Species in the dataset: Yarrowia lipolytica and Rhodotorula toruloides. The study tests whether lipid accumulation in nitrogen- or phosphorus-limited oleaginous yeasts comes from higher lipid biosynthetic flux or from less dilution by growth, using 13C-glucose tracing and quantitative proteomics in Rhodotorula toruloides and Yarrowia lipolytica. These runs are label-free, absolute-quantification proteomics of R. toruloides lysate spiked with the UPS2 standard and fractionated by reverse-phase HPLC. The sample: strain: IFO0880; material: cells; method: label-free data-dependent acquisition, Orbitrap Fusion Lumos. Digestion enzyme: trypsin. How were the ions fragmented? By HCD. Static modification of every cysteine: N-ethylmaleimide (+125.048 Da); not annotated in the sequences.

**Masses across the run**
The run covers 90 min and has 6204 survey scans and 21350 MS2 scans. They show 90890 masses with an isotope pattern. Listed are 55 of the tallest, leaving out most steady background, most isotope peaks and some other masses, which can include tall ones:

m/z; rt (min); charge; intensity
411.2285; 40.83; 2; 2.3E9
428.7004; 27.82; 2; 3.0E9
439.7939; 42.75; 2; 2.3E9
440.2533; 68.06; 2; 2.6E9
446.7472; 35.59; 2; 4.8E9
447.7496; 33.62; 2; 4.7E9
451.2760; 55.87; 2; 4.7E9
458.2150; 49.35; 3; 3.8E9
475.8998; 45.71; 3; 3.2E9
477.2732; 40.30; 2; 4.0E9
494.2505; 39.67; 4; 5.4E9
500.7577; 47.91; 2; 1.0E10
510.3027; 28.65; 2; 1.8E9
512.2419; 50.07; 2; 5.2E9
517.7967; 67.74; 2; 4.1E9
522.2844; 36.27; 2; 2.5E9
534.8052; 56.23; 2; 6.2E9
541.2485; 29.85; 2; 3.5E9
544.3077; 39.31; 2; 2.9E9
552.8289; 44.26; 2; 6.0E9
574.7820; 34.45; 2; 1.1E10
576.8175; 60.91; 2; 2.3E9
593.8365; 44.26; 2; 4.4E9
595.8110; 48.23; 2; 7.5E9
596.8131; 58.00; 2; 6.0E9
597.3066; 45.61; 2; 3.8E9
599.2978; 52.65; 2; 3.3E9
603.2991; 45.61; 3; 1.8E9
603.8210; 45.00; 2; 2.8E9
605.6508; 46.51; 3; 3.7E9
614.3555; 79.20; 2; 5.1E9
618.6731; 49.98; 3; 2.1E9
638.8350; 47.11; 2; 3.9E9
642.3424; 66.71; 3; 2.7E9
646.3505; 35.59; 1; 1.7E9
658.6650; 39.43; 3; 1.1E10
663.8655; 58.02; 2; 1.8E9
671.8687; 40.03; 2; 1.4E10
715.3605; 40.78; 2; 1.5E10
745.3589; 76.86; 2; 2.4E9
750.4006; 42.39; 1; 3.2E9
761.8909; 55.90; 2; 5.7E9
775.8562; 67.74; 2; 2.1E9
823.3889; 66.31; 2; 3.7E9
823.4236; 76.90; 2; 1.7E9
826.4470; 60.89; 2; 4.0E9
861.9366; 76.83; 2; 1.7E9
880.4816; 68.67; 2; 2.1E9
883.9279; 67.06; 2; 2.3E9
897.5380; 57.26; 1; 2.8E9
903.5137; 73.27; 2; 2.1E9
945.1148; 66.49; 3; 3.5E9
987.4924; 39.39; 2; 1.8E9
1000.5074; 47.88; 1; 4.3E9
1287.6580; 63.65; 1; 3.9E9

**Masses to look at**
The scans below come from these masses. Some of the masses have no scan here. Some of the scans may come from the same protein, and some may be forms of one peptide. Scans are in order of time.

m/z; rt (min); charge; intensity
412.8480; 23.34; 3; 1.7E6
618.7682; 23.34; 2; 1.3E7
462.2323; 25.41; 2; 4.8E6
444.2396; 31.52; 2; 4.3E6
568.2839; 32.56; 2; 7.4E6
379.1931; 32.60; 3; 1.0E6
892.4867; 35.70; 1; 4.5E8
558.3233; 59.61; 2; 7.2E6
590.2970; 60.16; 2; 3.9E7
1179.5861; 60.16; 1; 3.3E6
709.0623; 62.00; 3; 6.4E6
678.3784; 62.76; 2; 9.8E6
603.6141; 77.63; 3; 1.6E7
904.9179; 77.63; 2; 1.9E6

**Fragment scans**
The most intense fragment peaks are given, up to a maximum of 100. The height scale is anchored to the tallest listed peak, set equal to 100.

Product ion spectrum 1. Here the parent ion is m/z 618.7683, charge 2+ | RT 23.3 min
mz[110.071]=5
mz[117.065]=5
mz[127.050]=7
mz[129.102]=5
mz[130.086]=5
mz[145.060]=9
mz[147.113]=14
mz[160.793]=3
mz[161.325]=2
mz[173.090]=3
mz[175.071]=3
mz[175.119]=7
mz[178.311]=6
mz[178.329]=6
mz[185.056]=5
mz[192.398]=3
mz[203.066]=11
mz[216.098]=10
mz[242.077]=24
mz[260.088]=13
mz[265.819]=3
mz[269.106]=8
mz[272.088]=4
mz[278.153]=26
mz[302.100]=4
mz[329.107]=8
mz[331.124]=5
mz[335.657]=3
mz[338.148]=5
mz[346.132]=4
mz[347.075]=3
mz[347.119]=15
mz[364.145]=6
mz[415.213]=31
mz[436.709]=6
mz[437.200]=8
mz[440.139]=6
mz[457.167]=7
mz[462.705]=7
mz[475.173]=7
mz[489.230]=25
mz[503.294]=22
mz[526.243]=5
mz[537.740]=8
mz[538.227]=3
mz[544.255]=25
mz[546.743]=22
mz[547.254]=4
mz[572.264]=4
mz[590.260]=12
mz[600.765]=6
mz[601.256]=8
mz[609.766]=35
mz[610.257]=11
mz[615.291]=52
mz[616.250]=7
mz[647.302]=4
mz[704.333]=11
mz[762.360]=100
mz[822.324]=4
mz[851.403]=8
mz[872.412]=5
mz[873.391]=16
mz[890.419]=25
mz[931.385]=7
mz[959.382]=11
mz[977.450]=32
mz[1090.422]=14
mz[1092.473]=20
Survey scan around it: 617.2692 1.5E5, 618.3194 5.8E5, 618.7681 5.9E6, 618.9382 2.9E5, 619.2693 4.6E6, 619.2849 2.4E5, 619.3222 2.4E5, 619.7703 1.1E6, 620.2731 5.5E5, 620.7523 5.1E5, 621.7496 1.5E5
Proposed sequence: GSDSQFAEHMK (99%)
Protein: Pre-mRNA-splicing factor ATP-dependent RNA helicase PRP16 (FGENESH: predicted gene_8.129, A0A0K3CHJ6)
Fragment ions: {"imm(H)": 110.071, "a2+": 117.065, "b2-H2O+": 127.050, "y1-H2O+": 129.102, "y1-NH3+": 130.086, "b2+": 145.060, "y1+": 147.113, "SD-CO internal": 175.071, "SD-H2O internal": 185.056, "SD internal": 203.066, "SQ internal": 216.098, "b3-H2O+": 242.077, "b3+": 260.088, "HM internal": 269.106, "y2+": 278.153, "b4-H2O+": 329.107, "DSQ internal": 331.124, "AEH internal": 338.148, "b4+": 347.119, "y3+": 415.213, "y7-H2O++": 436.709, "y7-NH3++": 437.200, "b5-H2O+": 457.167, "b5+": 475.173, "y8++": 489.230, "y4-H2O+": 526.243, "y9-H2O++": 537.740, "y9-NH3++": 538.227, "y4+": 544.255, "y9++": 546.743, "y10++": 590.260, "parent-H2O++": 609.766, "parent-NH3++": 610.257, "y5+": 615.291, "y6+": 762.360, "b8+": 822.324, "y7-H2O+": 872.412, "y7-NH3+": 873.391, "y7+": 890.419, "a9+": 931.385, "b9+": 959.382, "y8+": 977.450, "b10+": 1090.422, "y9+": 1092.473}

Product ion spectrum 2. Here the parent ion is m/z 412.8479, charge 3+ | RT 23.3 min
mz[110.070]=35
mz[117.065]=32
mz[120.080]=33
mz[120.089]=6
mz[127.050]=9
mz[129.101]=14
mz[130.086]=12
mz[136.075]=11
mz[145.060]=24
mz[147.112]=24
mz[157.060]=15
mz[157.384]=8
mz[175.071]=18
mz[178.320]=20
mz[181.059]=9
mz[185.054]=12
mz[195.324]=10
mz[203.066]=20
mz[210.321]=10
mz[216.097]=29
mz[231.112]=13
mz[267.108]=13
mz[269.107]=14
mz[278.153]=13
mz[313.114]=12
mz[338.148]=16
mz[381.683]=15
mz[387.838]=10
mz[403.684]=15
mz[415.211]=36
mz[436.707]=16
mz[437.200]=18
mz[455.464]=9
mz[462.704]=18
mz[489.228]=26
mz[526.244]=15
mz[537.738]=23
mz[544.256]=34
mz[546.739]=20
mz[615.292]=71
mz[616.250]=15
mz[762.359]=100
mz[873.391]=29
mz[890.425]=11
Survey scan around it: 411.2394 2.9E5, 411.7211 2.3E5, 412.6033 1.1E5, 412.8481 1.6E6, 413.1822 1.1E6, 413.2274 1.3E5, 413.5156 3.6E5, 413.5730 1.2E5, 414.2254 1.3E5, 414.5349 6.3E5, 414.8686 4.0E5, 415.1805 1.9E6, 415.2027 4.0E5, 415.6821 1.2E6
Same neutral mass as scan 1, in a different charge state and at about the same time. The peaks in common include scan 1's y2+, y3+, y4+, y5+, y6+, y7+, y8++ and y9++.
Proposed sequence: GSDSQFAEHMK (99%)
Protein: Pre-mRNA-splicing factor ATP-dependent RNA helicase PRP16 (FGENESH: predicted gene_8.129, A0A0K3CHJ6)
Fragment ions: {"imm(H)": 110.070, "a2+": 117.065, "imm(F)": 120.080, "b2-H2O+": 127.050, "y1-H2O+": 129.101, "y1-NH3+": 130.086, "b2+": 145.060, "y1+": 147.112, "SD-CO internal": 175.071, "SD-H2O internal": 185.054, "SD internal": 203.066, "SQ internal": 216.097, "EH internal": 267.108, "HM internal": 269.107, "y2+": 278.153, "y6++": 381.683, "y3+": 415.211, "y7-H2O++": 436.707, "y7-NH3++": 437.200, "y8++": 489.228, "y4-H2O+": 526.244, "y9-H2O++": 537.738, "y4+": 544.256, "y9++": 546.739, "y5+": 615.292, "y6+": 762.359, "y7-NH3+": 873.391, "y7+": 890.425}

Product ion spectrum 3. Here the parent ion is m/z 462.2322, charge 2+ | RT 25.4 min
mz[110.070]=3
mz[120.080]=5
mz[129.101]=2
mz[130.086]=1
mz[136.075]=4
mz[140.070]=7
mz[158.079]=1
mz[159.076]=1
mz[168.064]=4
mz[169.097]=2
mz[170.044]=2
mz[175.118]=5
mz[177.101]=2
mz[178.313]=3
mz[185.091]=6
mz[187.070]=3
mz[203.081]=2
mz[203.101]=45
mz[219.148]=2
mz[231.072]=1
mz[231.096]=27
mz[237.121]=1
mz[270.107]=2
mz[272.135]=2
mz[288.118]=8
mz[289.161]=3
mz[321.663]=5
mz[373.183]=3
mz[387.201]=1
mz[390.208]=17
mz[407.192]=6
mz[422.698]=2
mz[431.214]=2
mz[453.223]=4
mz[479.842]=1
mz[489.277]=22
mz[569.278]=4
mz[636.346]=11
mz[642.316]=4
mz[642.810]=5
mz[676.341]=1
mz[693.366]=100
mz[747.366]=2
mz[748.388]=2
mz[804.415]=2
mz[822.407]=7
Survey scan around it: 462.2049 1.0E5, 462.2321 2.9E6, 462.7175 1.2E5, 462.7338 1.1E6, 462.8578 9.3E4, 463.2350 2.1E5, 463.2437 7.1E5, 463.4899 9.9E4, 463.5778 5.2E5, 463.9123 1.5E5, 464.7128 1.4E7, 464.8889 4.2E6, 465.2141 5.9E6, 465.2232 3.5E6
Proposed sequence: TEGFVTNR (99%)
Protein: BY PROTMAP: gi|472586672|gb|EMS24191.1| ABC fatty acid transporter [Rhodosporidium toruloides NP11] (FGENESH: predicted gene_3.366, A0A0K3C8J8)
Fragment ions: {"imm(F)": 120.080, "EG-CO internal": 159.076, "y1+": 175.118, "EG internal": 187.070, "a2+": 203.101, "b2+": 231.096, "b3-H2O+": 270.107, "y2-NH3+": 272.135, "b3+": 288.118, "y2+": 289.161, "y3-NH3+": 373.183, "y3+": 390.208, "parent-H2O++": 453.223, "y4+": 489.277, "y5+": 636.346, "y6-NH3+": 676.341, "y6+": 693.366, "y7+": 822.407}

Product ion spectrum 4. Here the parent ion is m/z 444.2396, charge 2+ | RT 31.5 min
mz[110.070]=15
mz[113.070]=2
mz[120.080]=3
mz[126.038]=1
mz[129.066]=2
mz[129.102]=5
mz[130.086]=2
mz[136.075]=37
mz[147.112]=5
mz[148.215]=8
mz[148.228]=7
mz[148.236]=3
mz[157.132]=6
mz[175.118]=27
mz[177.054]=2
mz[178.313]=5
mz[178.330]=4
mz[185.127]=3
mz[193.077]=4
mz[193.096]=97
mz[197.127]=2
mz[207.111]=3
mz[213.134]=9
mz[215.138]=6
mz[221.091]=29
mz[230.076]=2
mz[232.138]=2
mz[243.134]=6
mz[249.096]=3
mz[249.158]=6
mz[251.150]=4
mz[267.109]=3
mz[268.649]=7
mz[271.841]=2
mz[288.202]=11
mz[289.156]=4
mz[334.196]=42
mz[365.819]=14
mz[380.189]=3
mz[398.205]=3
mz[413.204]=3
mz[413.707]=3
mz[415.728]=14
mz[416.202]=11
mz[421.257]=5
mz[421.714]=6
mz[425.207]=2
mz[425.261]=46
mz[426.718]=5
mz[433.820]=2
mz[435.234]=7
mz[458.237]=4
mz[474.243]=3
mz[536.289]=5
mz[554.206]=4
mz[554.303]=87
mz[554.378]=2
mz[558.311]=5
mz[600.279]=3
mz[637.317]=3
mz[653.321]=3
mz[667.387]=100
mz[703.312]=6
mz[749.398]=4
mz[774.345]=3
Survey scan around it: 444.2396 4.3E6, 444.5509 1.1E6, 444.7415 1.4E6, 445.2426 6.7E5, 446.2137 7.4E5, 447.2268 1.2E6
Proposed sequence: GYLEHLR (99%)
Protein: Proteophosphoglycan ppg4 (AAT19DRAFT_16170, A0A2T0A5X7)
Fragment ions: {"imm(H)": 110.070, "imm(Y)": 136.075, "y1+": 175.118, "a2+": 193.096, "LE-CO internal": 215.138, "b2+": 221.091, "LE internal": 243.134, "EH-H2O internal": 249.096, "HL internal": 251.150, "EH internal": 267.109, "y4-H2O++": 268.649, "y2+": 288.202, "y5++": 334.196, "LEH internal": 380.189, "y6++": 415.728, "y3+": 425.261, "parent-H2O++": 435.234, "y4-H2O+": 536.289, "y4+": 554.303, "b5+": 600.279, "y5+": 667.387}

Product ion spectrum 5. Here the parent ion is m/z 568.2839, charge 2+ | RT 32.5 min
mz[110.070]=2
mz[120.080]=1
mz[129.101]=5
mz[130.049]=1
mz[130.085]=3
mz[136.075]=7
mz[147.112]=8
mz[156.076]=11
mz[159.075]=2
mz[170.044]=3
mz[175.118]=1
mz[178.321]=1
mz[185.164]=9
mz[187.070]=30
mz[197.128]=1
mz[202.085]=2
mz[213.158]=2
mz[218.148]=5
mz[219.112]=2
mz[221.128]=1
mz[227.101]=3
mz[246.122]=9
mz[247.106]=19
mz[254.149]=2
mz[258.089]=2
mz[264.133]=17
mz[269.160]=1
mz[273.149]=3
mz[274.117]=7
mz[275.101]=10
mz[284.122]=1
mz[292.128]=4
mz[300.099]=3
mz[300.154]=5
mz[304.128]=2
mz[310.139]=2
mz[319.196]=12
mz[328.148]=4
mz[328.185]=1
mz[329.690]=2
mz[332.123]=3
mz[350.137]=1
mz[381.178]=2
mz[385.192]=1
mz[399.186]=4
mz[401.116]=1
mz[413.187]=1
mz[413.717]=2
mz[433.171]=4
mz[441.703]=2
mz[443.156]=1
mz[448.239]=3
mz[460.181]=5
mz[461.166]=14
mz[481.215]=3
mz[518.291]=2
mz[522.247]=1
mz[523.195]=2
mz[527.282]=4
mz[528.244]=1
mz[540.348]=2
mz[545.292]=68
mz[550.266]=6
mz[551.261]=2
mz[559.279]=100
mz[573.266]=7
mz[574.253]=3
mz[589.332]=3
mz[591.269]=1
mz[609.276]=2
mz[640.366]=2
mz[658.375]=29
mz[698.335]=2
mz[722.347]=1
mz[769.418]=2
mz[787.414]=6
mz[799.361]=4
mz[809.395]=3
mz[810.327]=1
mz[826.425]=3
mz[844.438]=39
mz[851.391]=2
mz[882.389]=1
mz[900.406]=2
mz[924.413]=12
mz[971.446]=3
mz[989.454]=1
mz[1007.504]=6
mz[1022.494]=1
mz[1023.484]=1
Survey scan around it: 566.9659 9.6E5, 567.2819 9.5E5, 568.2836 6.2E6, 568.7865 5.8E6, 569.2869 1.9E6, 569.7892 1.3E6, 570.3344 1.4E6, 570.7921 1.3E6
Proposed sequence: QYGELPETAK (99%)
Protein: Eukaryotic translation initiation factor 1A (RHTO0S_01e07426g, A0A061ADZ8)
Fragment ions: {"y1-H2O+": 129.101, "y1-NH3+": 130.085, "imm(Y)": 136.075, "y1+": 147.112, "GE-CO internal": 159.075, "GE internal": 187.070, "y2+": 218.148, "PE internal": 227.101, "a2+": 264.133, "y5++": 273.149, "b2-H2O+": 274.117, "b2-NH3+": 275.101, "b2+": 292.128, "GEL internal": 300.154, "PET-H2O internal": 310.139, "y3+": 319.196, "PET internal": 328.148, "y6++": 329.690, "b3-NH3+": 332.123, "YGE internal": 350.137, "PETA internal": 399.186, "y8-H2O++": 413.717, "y4+": 448.239, "b4-H2O+": 460.181, "b4-NH3+": 461.166, "y5-H2O+": 527.282, "y5+": 545.292, "parent-H2O++": 559.279, "b5-H2O+": 573.266, "b5-NH3+": 574.253, "y6-H2O+": 640.366, "y6+": 658.375, "y7+": 787.414, "b7-H2O+": 799.361, "y8-H2O+": 826.425, "y8+": 844.438, "b8-H2O+": 900.406, "b9-H2O+": 971.446, "b9+": 989.454, "y9+": 1007.504}

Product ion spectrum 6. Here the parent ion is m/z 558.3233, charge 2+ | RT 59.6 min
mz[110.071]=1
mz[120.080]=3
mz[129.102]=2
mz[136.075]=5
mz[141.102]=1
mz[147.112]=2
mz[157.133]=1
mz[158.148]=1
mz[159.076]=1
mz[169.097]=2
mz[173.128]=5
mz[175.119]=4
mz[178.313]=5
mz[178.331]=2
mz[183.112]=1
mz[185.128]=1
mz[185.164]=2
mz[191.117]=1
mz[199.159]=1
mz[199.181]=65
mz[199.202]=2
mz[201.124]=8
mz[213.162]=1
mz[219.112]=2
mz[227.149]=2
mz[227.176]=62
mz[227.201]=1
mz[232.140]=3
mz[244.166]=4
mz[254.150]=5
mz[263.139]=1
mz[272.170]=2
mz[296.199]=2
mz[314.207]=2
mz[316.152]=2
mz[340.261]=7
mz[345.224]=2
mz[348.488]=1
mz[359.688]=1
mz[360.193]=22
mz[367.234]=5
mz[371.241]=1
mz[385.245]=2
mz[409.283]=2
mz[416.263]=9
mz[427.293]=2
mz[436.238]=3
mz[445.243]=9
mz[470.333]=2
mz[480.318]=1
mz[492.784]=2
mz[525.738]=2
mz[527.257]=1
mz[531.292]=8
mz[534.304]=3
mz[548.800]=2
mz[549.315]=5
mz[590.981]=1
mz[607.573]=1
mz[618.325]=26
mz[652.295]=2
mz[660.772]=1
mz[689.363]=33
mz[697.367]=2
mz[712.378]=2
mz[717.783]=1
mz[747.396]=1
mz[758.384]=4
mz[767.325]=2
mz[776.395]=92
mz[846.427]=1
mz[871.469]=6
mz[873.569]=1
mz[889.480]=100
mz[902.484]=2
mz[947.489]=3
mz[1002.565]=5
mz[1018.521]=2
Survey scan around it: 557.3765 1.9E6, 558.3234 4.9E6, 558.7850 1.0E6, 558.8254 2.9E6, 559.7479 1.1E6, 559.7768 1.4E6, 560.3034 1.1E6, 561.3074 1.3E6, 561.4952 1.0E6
Proposed sequence: LLLSASDALGR (99%)
Protein: BY PROTMAP: gi|472586672|gb|EMS24191.1| ABC fatty acid transporter [Rhodosporidium toruloides NP11] (FGENESH: predicted gene_3.366, A0A0K3C8J8)
Fragment ions: {"AL-CO internal": 157.133, "SA internal": 159.076, "LS-CO internal": 173.128, "y1+": 175.119, "LS-H2O internal": 183.112, "AL internal": 185.128, "a2+": 199.181, "LS internal": 201.124, "b2+": 227.176, "y2+": 232.140, "LLS-H2O internal": 296.199, "LLS internal": 314.207, "b3+": 340.261, "y3+": 345.224, "LLSA internal": 385.245, "b4-H2O+": 409.283, "y4+": 416.263, "b4+": 427.293, "y9-H2O++": 436.238, "y9++": 445.243, "b5-H2O+": 480.318, "y10-H2O++": 492.784, "y5+": 531.292, "parent-H2O++": 549.315, "y6+": 618.325, "y7+": 689.363, "y8-H2O+": 758.384, "y8+": 776.395, "y9-H2O+": 871.469, "y9+": 889.480, "y10+": 1002.565}

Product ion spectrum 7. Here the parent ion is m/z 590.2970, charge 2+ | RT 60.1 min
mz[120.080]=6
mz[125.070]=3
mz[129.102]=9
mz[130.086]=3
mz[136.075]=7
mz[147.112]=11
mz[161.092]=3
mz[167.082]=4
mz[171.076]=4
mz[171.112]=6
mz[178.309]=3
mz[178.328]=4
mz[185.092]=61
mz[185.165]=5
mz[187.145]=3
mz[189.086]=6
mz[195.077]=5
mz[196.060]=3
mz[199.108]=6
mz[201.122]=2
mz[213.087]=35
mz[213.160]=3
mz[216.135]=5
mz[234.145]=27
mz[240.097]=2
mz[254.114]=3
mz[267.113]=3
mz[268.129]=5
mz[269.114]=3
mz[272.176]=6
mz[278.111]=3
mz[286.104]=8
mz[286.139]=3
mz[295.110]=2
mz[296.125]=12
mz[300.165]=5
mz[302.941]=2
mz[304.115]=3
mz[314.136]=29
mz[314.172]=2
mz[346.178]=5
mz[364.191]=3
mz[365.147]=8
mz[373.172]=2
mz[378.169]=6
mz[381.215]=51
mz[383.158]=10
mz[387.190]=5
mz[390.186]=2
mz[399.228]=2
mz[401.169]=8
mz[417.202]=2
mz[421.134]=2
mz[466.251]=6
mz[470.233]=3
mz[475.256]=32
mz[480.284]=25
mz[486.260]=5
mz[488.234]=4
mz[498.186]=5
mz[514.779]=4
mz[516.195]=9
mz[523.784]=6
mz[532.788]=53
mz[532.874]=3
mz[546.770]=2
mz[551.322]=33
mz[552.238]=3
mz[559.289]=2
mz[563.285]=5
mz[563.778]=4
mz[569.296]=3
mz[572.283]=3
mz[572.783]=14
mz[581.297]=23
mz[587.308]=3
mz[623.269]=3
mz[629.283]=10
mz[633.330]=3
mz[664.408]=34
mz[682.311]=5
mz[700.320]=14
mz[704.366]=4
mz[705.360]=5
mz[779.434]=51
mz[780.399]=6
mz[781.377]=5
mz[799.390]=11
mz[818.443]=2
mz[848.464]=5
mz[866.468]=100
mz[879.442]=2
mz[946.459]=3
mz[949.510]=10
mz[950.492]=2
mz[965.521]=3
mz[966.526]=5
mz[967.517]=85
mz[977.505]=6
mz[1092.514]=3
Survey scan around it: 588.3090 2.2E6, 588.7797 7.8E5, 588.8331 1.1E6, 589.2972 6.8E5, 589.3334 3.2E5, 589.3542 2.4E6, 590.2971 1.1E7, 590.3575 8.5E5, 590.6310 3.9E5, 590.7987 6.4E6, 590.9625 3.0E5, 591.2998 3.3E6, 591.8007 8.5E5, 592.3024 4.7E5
Proposed sequence: DPTSDLAVFSK (99%)
Protein: Pre-mRNA-splicing factor ATP-dependent RNA helicase PRP16 (FGENESH: predicted gene_8.129, A0A0K3CHJ6)
Fragment ions: {"imm(F)": 120.080, "y1-H2O+": 129.102, "y1-NH3+": 130.086, "y1+": 147.112, "TS-CO internal": 161.092, "TS-H2O internal": 171.076, "AV internal": 171.112, "a2+": 185.092, "TS internal": 189.086, "b2-H2O+": 195.077, "PT internal": 199.108, "b2+": 213.087, "y2-H2O+": 216.135, "y2+": 234.145, "TSD-H2O internal": 286.104, "a3+": 286.139, "b3-H2O+": 296.125, "TSD internal": 304.115, "b3+": 314.136, "y3-NH3+": 364.191, "a4+": 373.172, "y3+": 381.215, "b4-H2O+": 383.158, "SDLA internal": 387.190, "DLAV internal": 399.228, "b4+": 401.169, "TSDL internal": 417.202, "y9-H2O++": 475.256, "y4+": 480.284, "b5-H2O+": 498.186, "b5+": 516.195, "y10-H2O++": 523.784, "y10++": 532.788, "y5+": 551.322, "parent-H2O++": 581.297, "b6+": 629.283, "y6+": 664.408, "b7-H2O+": 682.311, "b7+": 700.320, "y7+": 779.434, "b8-H2O+": 781.377, "b8+": 799.390, "y8-H2O+": 848.464, "y8+": 866.468, "b9+": 946.459, "y9-H2O+": 949.510, "y9-NH3+": 950.492, "y9+": 967.517}

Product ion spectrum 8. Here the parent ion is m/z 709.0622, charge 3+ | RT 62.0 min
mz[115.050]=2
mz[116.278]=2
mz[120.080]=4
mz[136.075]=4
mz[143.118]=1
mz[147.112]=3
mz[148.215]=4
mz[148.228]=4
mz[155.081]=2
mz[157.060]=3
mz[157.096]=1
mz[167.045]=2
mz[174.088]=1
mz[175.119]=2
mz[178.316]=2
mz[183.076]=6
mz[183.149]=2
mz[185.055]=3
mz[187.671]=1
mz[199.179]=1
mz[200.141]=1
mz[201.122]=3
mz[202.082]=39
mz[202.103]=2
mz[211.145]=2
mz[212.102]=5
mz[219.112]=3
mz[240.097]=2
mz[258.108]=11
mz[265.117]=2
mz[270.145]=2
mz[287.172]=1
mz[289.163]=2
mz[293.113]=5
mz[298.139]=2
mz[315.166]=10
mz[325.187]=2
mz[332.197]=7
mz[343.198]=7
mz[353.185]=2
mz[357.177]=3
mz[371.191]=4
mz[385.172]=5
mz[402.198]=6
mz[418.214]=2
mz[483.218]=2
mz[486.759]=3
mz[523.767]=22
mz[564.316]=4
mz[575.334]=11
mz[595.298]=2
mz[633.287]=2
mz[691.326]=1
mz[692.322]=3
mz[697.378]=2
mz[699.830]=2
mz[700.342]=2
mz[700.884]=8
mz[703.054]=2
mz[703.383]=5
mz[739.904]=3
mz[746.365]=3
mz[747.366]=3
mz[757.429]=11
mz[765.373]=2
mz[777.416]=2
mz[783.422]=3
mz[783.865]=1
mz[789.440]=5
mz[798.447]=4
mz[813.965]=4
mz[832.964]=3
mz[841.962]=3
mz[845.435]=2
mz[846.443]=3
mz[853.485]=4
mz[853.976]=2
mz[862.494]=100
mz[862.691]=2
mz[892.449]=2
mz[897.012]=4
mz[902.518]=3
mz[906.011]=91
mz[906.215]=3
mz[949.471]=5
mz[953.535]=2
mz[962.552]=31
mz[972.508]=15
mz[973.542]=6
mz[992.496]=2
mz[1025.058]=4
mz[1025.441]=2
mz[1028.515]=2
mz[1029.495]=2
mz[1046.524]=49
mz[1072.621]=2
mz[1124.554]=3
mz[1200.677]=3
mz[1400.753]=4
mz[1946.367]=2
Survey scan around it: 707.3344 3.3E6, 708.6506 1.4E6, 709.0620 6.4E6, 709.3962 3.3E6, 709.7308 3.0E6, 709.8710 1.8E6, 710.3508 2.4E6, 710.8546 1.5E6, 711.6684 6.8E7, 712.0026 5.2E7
Proposed sequence: SNISPLIAEQVASHRLYVK (99%)
Protein: RHTO0S02e06084g1_1 (RHTO0S_02e06084g, A0A061APR7)
Fragment ions: {"imm(Y)": 136.075, "y1+": 147.112, "a2+": 174.088, "PL-CO internal": 183.149, "b2-NH3+": 185.055, "IS internal": 201.122, "b2+": 202.082, "PL internal": 211.145, "EQ-H2O internal": 240.097, "EQ internal": 258.108, "a3+": 287.172, "b3-NH3+": 298.139, "b3+": 315.166, "EQV internal": 357.177, "b4-NH3+": 385.172, "b4+": 402.198, "y12++": 700.884, "parent-H2O+++": 703.054, "parent-NH3+++": 703.383, "y13++": 757.429, "y14++": 813.965, "y15-H2O++": 853.485, "y15-NH3++": 853.976, "y15++": 862.494, "y16-H2O++": 897.012, "y7+": 902.518, "y16++": 906.011, "y17-H2O++": 953.535, "y17++": 962.552, "y9+": 1072.621, "y10+": 1200.677, "y12+": 1400.753}

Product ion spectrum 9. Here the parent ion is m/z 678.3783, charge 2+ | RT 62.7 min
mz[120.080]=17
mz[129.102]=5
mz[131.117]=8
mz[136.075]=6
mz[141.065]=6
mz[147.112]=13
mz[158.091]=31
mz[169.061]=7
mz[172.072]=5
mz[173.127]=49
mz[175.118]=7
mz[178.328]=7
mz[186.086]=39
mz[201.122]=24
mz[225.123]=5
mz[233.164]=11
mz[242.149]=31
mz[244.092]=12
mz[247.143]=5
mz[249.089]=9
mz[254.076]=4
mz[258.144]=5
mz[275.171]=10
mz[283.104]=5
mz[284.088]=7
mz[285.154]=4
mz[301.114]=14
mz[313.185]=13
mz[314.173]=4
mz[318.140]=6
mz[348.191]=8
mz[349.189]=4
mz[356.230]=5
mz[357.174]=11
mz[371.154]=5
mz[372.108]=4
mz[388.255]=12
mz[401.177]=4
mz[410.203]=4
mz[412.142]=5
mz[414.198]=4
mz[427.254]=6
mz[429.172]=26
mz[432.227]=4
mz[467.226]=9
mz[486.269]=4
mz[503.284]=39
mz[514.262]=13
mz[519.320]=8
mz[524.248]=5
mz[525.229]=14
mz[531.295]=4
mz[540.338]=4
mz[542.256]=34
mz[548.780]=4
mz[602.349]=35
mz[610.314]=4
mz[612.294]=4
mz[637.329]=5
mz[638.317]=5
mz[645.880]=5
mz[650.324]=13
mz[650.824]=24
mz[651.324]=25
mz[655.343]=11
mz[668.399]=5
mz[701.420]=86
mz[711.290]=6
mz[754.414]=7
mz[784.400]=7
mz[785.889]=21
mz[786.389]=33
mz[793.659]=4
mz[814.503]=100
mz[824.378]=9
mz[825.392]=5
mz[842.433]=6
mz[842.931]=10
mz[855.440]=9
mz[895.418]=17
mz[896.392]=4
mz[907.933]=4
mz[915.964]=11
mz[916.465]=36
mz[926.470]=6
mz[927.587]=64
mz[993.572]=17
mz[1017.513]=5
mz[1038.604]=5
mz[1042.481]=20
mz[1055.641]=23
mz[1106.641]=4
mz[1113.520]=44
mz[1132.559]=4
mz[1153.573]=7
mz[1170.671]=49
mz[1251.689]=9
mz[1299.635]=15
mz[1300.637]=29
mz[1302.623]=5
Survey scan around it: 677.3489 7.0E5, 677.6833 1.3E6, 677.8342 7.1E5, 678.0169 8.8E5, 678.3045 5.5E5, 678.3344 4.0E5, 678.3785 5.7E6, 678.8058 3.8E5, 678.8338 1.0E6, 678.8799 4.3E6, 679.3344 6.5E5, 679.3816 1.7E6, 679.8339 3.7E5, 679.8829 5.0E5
Proposed sequence: NADQLIVVDIQK (99%)
Protein: BY PROTMAP: gi|472586672|gb|EMS24191.1| ABC fatty acid transporter [Rhodosporidium toruloides NP11] (FGENESH: predicted gene_3.366, A0A0K3C8J8)
Fragment ions: {"y1-H2O+": 129.102, "y1+": 147.112, "a2+": 158.091, "b2-NH3+": 169.061, "b2+": 186.086, "QL internal": 242.149, "DQ internal": 244.092, "y2-NH3+": 258.144, "y2+": 275.171, "b3-H2O+": 283.104, "b3-NH3+": 284.088, "b3+": 301.114, "VVD internal": 314.173, "DQL internal": 357.174, "y3+": 388.255, "a4+": 401.177, "b4-NH3+": 412.142, "IVVD internal": 427.254, "b4+": 429.172, "y4+": 503.284, "a5+": 514.262, "y9-H2O++": 519.320, "b5-H2O+": 524.248, "b5-NH3+": 525.229, "b5+": 542.256, "y5+": 602.349, "b6-H2O+": 637.329, "b6-NH3+": 638.317, "b6+": 655.343, "y6+": 701.420, "b7+": 754.414, "y7+": 814.503, "y8+": 927.587, "y9+": 1055.641, "y10+": 1170.671}

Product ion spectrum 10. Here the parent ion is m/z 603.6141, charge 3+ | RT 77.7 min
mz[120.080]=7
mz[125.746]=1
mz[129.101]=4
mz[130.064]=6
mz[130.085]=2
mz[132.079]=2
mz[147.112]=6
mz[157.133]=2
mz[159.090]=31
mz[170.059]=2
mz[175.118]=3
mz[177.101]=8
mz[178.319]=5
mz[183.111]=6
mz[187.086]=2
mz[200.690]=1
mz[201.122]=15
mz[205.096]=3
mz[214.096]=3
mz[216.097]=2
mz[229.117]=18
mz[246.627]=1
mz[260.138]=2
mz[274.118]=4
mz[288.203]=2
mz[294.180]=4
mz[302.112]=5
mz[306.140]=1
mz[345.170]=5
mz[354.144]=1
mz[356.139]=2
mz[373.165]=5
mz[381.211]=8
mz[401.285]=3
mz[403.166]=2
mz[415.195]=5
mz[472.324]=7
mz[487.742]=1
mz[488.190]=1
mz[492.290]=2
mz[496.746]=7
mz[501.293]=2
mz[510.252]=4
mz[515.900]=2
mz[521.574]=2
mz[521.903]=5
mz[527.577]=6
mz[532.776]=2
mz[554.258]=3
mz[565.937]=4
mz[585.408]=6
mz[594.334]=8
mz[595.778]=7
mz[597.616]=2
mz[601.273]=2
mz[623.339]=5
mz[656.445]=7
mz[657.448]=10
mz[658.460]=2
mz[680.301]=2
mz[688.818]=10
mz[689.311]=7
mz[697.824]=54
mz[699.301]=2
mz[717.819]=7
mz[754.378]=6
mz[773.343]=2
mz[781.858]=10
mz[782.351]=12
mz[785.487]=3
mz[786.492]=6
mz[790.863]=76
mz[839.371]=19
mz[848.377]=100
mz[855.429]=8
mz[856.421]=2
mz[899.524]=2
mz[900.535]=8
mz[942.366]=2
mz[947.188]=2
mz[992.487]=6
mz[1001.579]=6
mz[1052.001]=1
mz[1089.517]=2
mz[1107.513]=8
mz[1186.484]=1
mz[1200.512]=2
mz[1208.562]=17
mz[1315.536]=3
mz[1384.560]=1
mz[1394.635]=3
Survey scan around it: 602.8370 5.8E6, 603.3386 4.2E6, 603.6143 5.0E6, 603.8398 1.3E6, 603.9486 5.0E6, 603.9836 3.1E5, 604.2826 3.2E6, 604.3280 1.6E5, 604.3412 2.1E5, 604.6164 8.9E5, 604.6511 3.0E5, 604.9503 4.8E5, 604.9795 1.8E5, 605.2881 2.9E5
Proposed sequence: IDWWTDHTMIESFK (99%)
Protein: mannan endo-1,4-beta-mannosidase (FGENESH: predicted gene_7.227, A0A0K3CLA4)
Fragment ions: {"imm(F)": 120.080, "y1-H2O+": 129.101, "y1-NH3+": 130.085, "y1+": 147.112, "imm(W)": 159.090, "a2+": 201.122, "b2+": 229.117, "y4-H2O++": 246.627, "DW-CO internal": 274.118, "y2+": 294.180, "DW internal": 302.112, "WW-CO internal": 345.170, "WW internal": 373.165, "y3+": 381.211, "b3+": 415.195, "y8-H2O++": 487.742, "DWW internal": 488.190, "y8++": 496.746, "y4+": 510.252, "y12+++": 527.577, "y9++": 554.258, "y10-H2O++": 595.778, "parent-H2O+++": 597.616, "b4+": 601.273, "y5+": 623.339, "y11-H2O++": 688.818, "y11-NH3++": 689.311, "y11++": 697.824, "y6+": 754.378, "y12-H2O++": 781.858, "y12-NH3++": 782.351, "y12++": 790.863, "y13-H2O++": 839.371, "y13++": 848.377, "y7+": 855.429, "y8+": 992.487, "y9+": 1107.513, "b9+": 1186.484, "y10+": 1208.562, "y11+": 1394.635}
Another precursor seems to contribute: GFTNEALALLR [z=2] - y1+ 175.118, b2+ 205.096, y2+ 288.203, y3+ 401.285, y4+ 472.324, y5+ 585.408, y6+ 656.445, y7+ 785.487, y8+ 899.524

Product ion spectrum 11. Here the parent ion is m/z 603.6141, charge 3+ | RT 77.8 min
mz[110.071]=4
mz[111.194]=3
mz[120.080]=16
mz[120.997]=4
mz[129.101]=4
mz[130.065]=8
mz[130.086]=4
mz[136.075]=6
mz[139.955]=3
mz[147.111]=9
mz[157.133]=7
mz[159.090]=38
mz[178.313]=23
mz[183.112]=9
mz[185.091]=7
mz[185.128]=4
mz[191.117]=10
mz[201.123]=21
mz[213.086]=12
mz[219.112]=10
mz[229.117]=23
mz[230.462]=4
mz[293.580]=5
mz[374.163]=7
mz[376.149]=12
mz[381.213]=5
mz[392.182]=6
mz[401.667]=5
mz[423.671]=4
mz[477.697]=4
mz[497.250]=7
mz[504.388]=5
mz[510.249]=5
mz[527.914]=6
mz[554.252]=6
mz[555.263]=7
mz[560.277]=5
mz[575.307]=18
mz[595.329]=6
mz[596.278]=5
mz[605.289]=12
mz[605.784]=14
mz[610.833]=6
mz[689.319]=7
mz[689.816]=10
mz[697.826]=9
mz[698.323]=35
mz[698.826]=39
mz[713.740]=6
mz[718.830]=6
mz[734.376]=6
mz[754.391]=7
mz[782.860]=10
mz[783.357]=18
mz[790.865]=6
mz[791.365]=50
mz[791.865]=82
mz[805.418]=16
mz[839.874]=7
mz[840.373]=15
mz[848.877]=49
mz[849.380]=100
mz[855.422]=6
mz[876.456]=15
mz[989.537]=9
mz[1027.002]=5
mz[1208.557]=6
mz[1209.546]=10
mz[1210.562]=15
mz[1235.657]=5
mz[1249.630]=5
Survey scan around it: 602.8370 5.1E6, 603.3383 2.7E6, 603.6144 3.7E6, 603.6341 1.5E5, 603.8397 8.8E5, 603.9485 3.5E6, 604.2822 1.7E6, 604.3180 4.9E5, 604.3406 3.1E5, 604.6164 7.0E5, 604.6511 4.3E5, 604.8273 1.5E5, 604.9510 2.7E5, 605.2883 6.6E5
The same precursor as scan 10 and at about the same time. The peaks in common include that scan's y3+, y4+, y6+, y7+, y9++, y10+, y11++ and y12++.
Proposed sequence: IDWWTDHTMIESFK (99%)
Protein: mannan endo-1,4-beta-mannosidase (FGENESH: predicted gene_7.227, A0A0K3CLA4)
Fragment ions: {"imm(H)": 110.071, "imm(F)": 120.080, "y1-H2O+": 129.101, "y1-NH3+": 130.086, "y1+": 147.111, "imm(W)": 159.090, "a2+": 201.123, "b2+": 229.117, "y3+": 381.213, "b7++": 477.697, "y4+": 510.249, "y9++": 554.252, "y10-NH3++": 596.278, "y11-NH3++": 689.319, "y11-NH3++ 13C": 689.816, "y11++": 697.826, "y6+": 754.391, "y12++": 790.865, "y13-NH3++": 839.874, "y7+": 855.422, "y10+": 1208.557}

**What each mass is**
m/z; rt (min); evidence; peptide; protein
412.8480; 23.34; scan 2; GSDSQFAEHMK; Pre-mRNA-splicing factor ATP-dependent RNA helicase PRP16 (A0A0K3CHJ6)
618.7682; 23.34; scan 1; GSDSQFAEHMK; Pre-mRNA-splicing factor ATP-dependent RNA helicase PRP16 (A0A0K3CHJ6)
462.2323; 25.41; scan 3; TEGFVTNR; BY PROTMAP: gi|472586672|gb|EMS24191.1| ABC fatty acid transporter [Rhodosporidium toruloides NP11] (A0A0K3C8J8)
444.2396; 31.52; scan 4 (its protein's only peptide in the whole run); GYLEHLR; Proteophosphoglycan ppg4 (A0A2T0A5X7) (rests on one peptide)
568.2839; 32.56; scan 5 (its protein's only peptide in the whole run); QYGELPETAK; Eukaryotic translation initiation factor 1A (A0A061ADZ8) (rests on one peptide)
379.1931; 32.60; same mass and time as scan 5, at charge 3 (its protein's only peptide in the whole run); QYGELPETAK; Eukaryotic translation initiation factor 1A (A0A061ADZ8) (rests on one peptide)
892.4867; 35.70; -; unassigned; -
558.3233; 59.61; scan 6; LLLSASDALGR; BY PROTMAP: gi|472586672|gb|EMS24191.1| ABC fatty acid transporter [Rhodosporidium toruloides NP11] (A0A0K3C8J8)
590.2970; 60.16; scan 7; DPTSDLAVFSK; Pre-mRNA-splicing factor ATP-dependent RNA helicase PRP16 (A0A0K3CHJ6)
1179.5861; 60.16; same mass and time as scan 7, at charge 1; DPTSDLAVFSK; Pre-mRNA-splicing factor ATP-dependent RNA helicase PRP16 (A0A0K3CHJ6)
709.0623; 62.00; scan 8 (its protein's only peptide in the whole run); SNISPLIAEQVASHRLYVK; RHTO0S02e06084g1_1 (A0A061APR7) (rests on one peptide)
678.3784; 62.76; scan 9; NADQLIVVDIQK; BY PROTMAP: gi|472586672|gb|EMS24191.1| ABC fatty acid transporter [Rhodosporidium toruloides NP11] (A0A0K3C8J8)
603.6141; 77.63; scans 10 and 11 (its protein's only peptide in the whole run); IDWWTDHTMIESFK; mannan endo-1,4-beta-mannosidase (A0A0K3CLA4) (rests on one peptide)
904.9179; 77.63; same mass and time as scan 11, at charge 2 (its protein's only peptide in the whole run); IDWWTDHTMIESFK; mannan endo-1,4-beta-mannosidase (A0A0K3CLA4) (rests on one peptide)

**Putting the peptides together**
- Scans 1, 2 and 7: 2 peptides of Pre-mRNA-splicing factor ATP-dependent RNA helicase PRP16 (FGENESH: predicted gene_8.129, A0A0K3CHJ6). These scans cover residues 502-512 and 579-589 of its 1303 residues.
- Scans 3, 6 and 9: 3 peptides of BY PROTMAP: gi|472586672|gb|EMS24191.1| ABC fatty acid transporter [Rhodosporidium toruloides NP11] (FGENESH: predicted gene_3.366, A0A0K3C8J8). These scans cover residues 237-248, 412-419 and 421-431 of its 761 residues.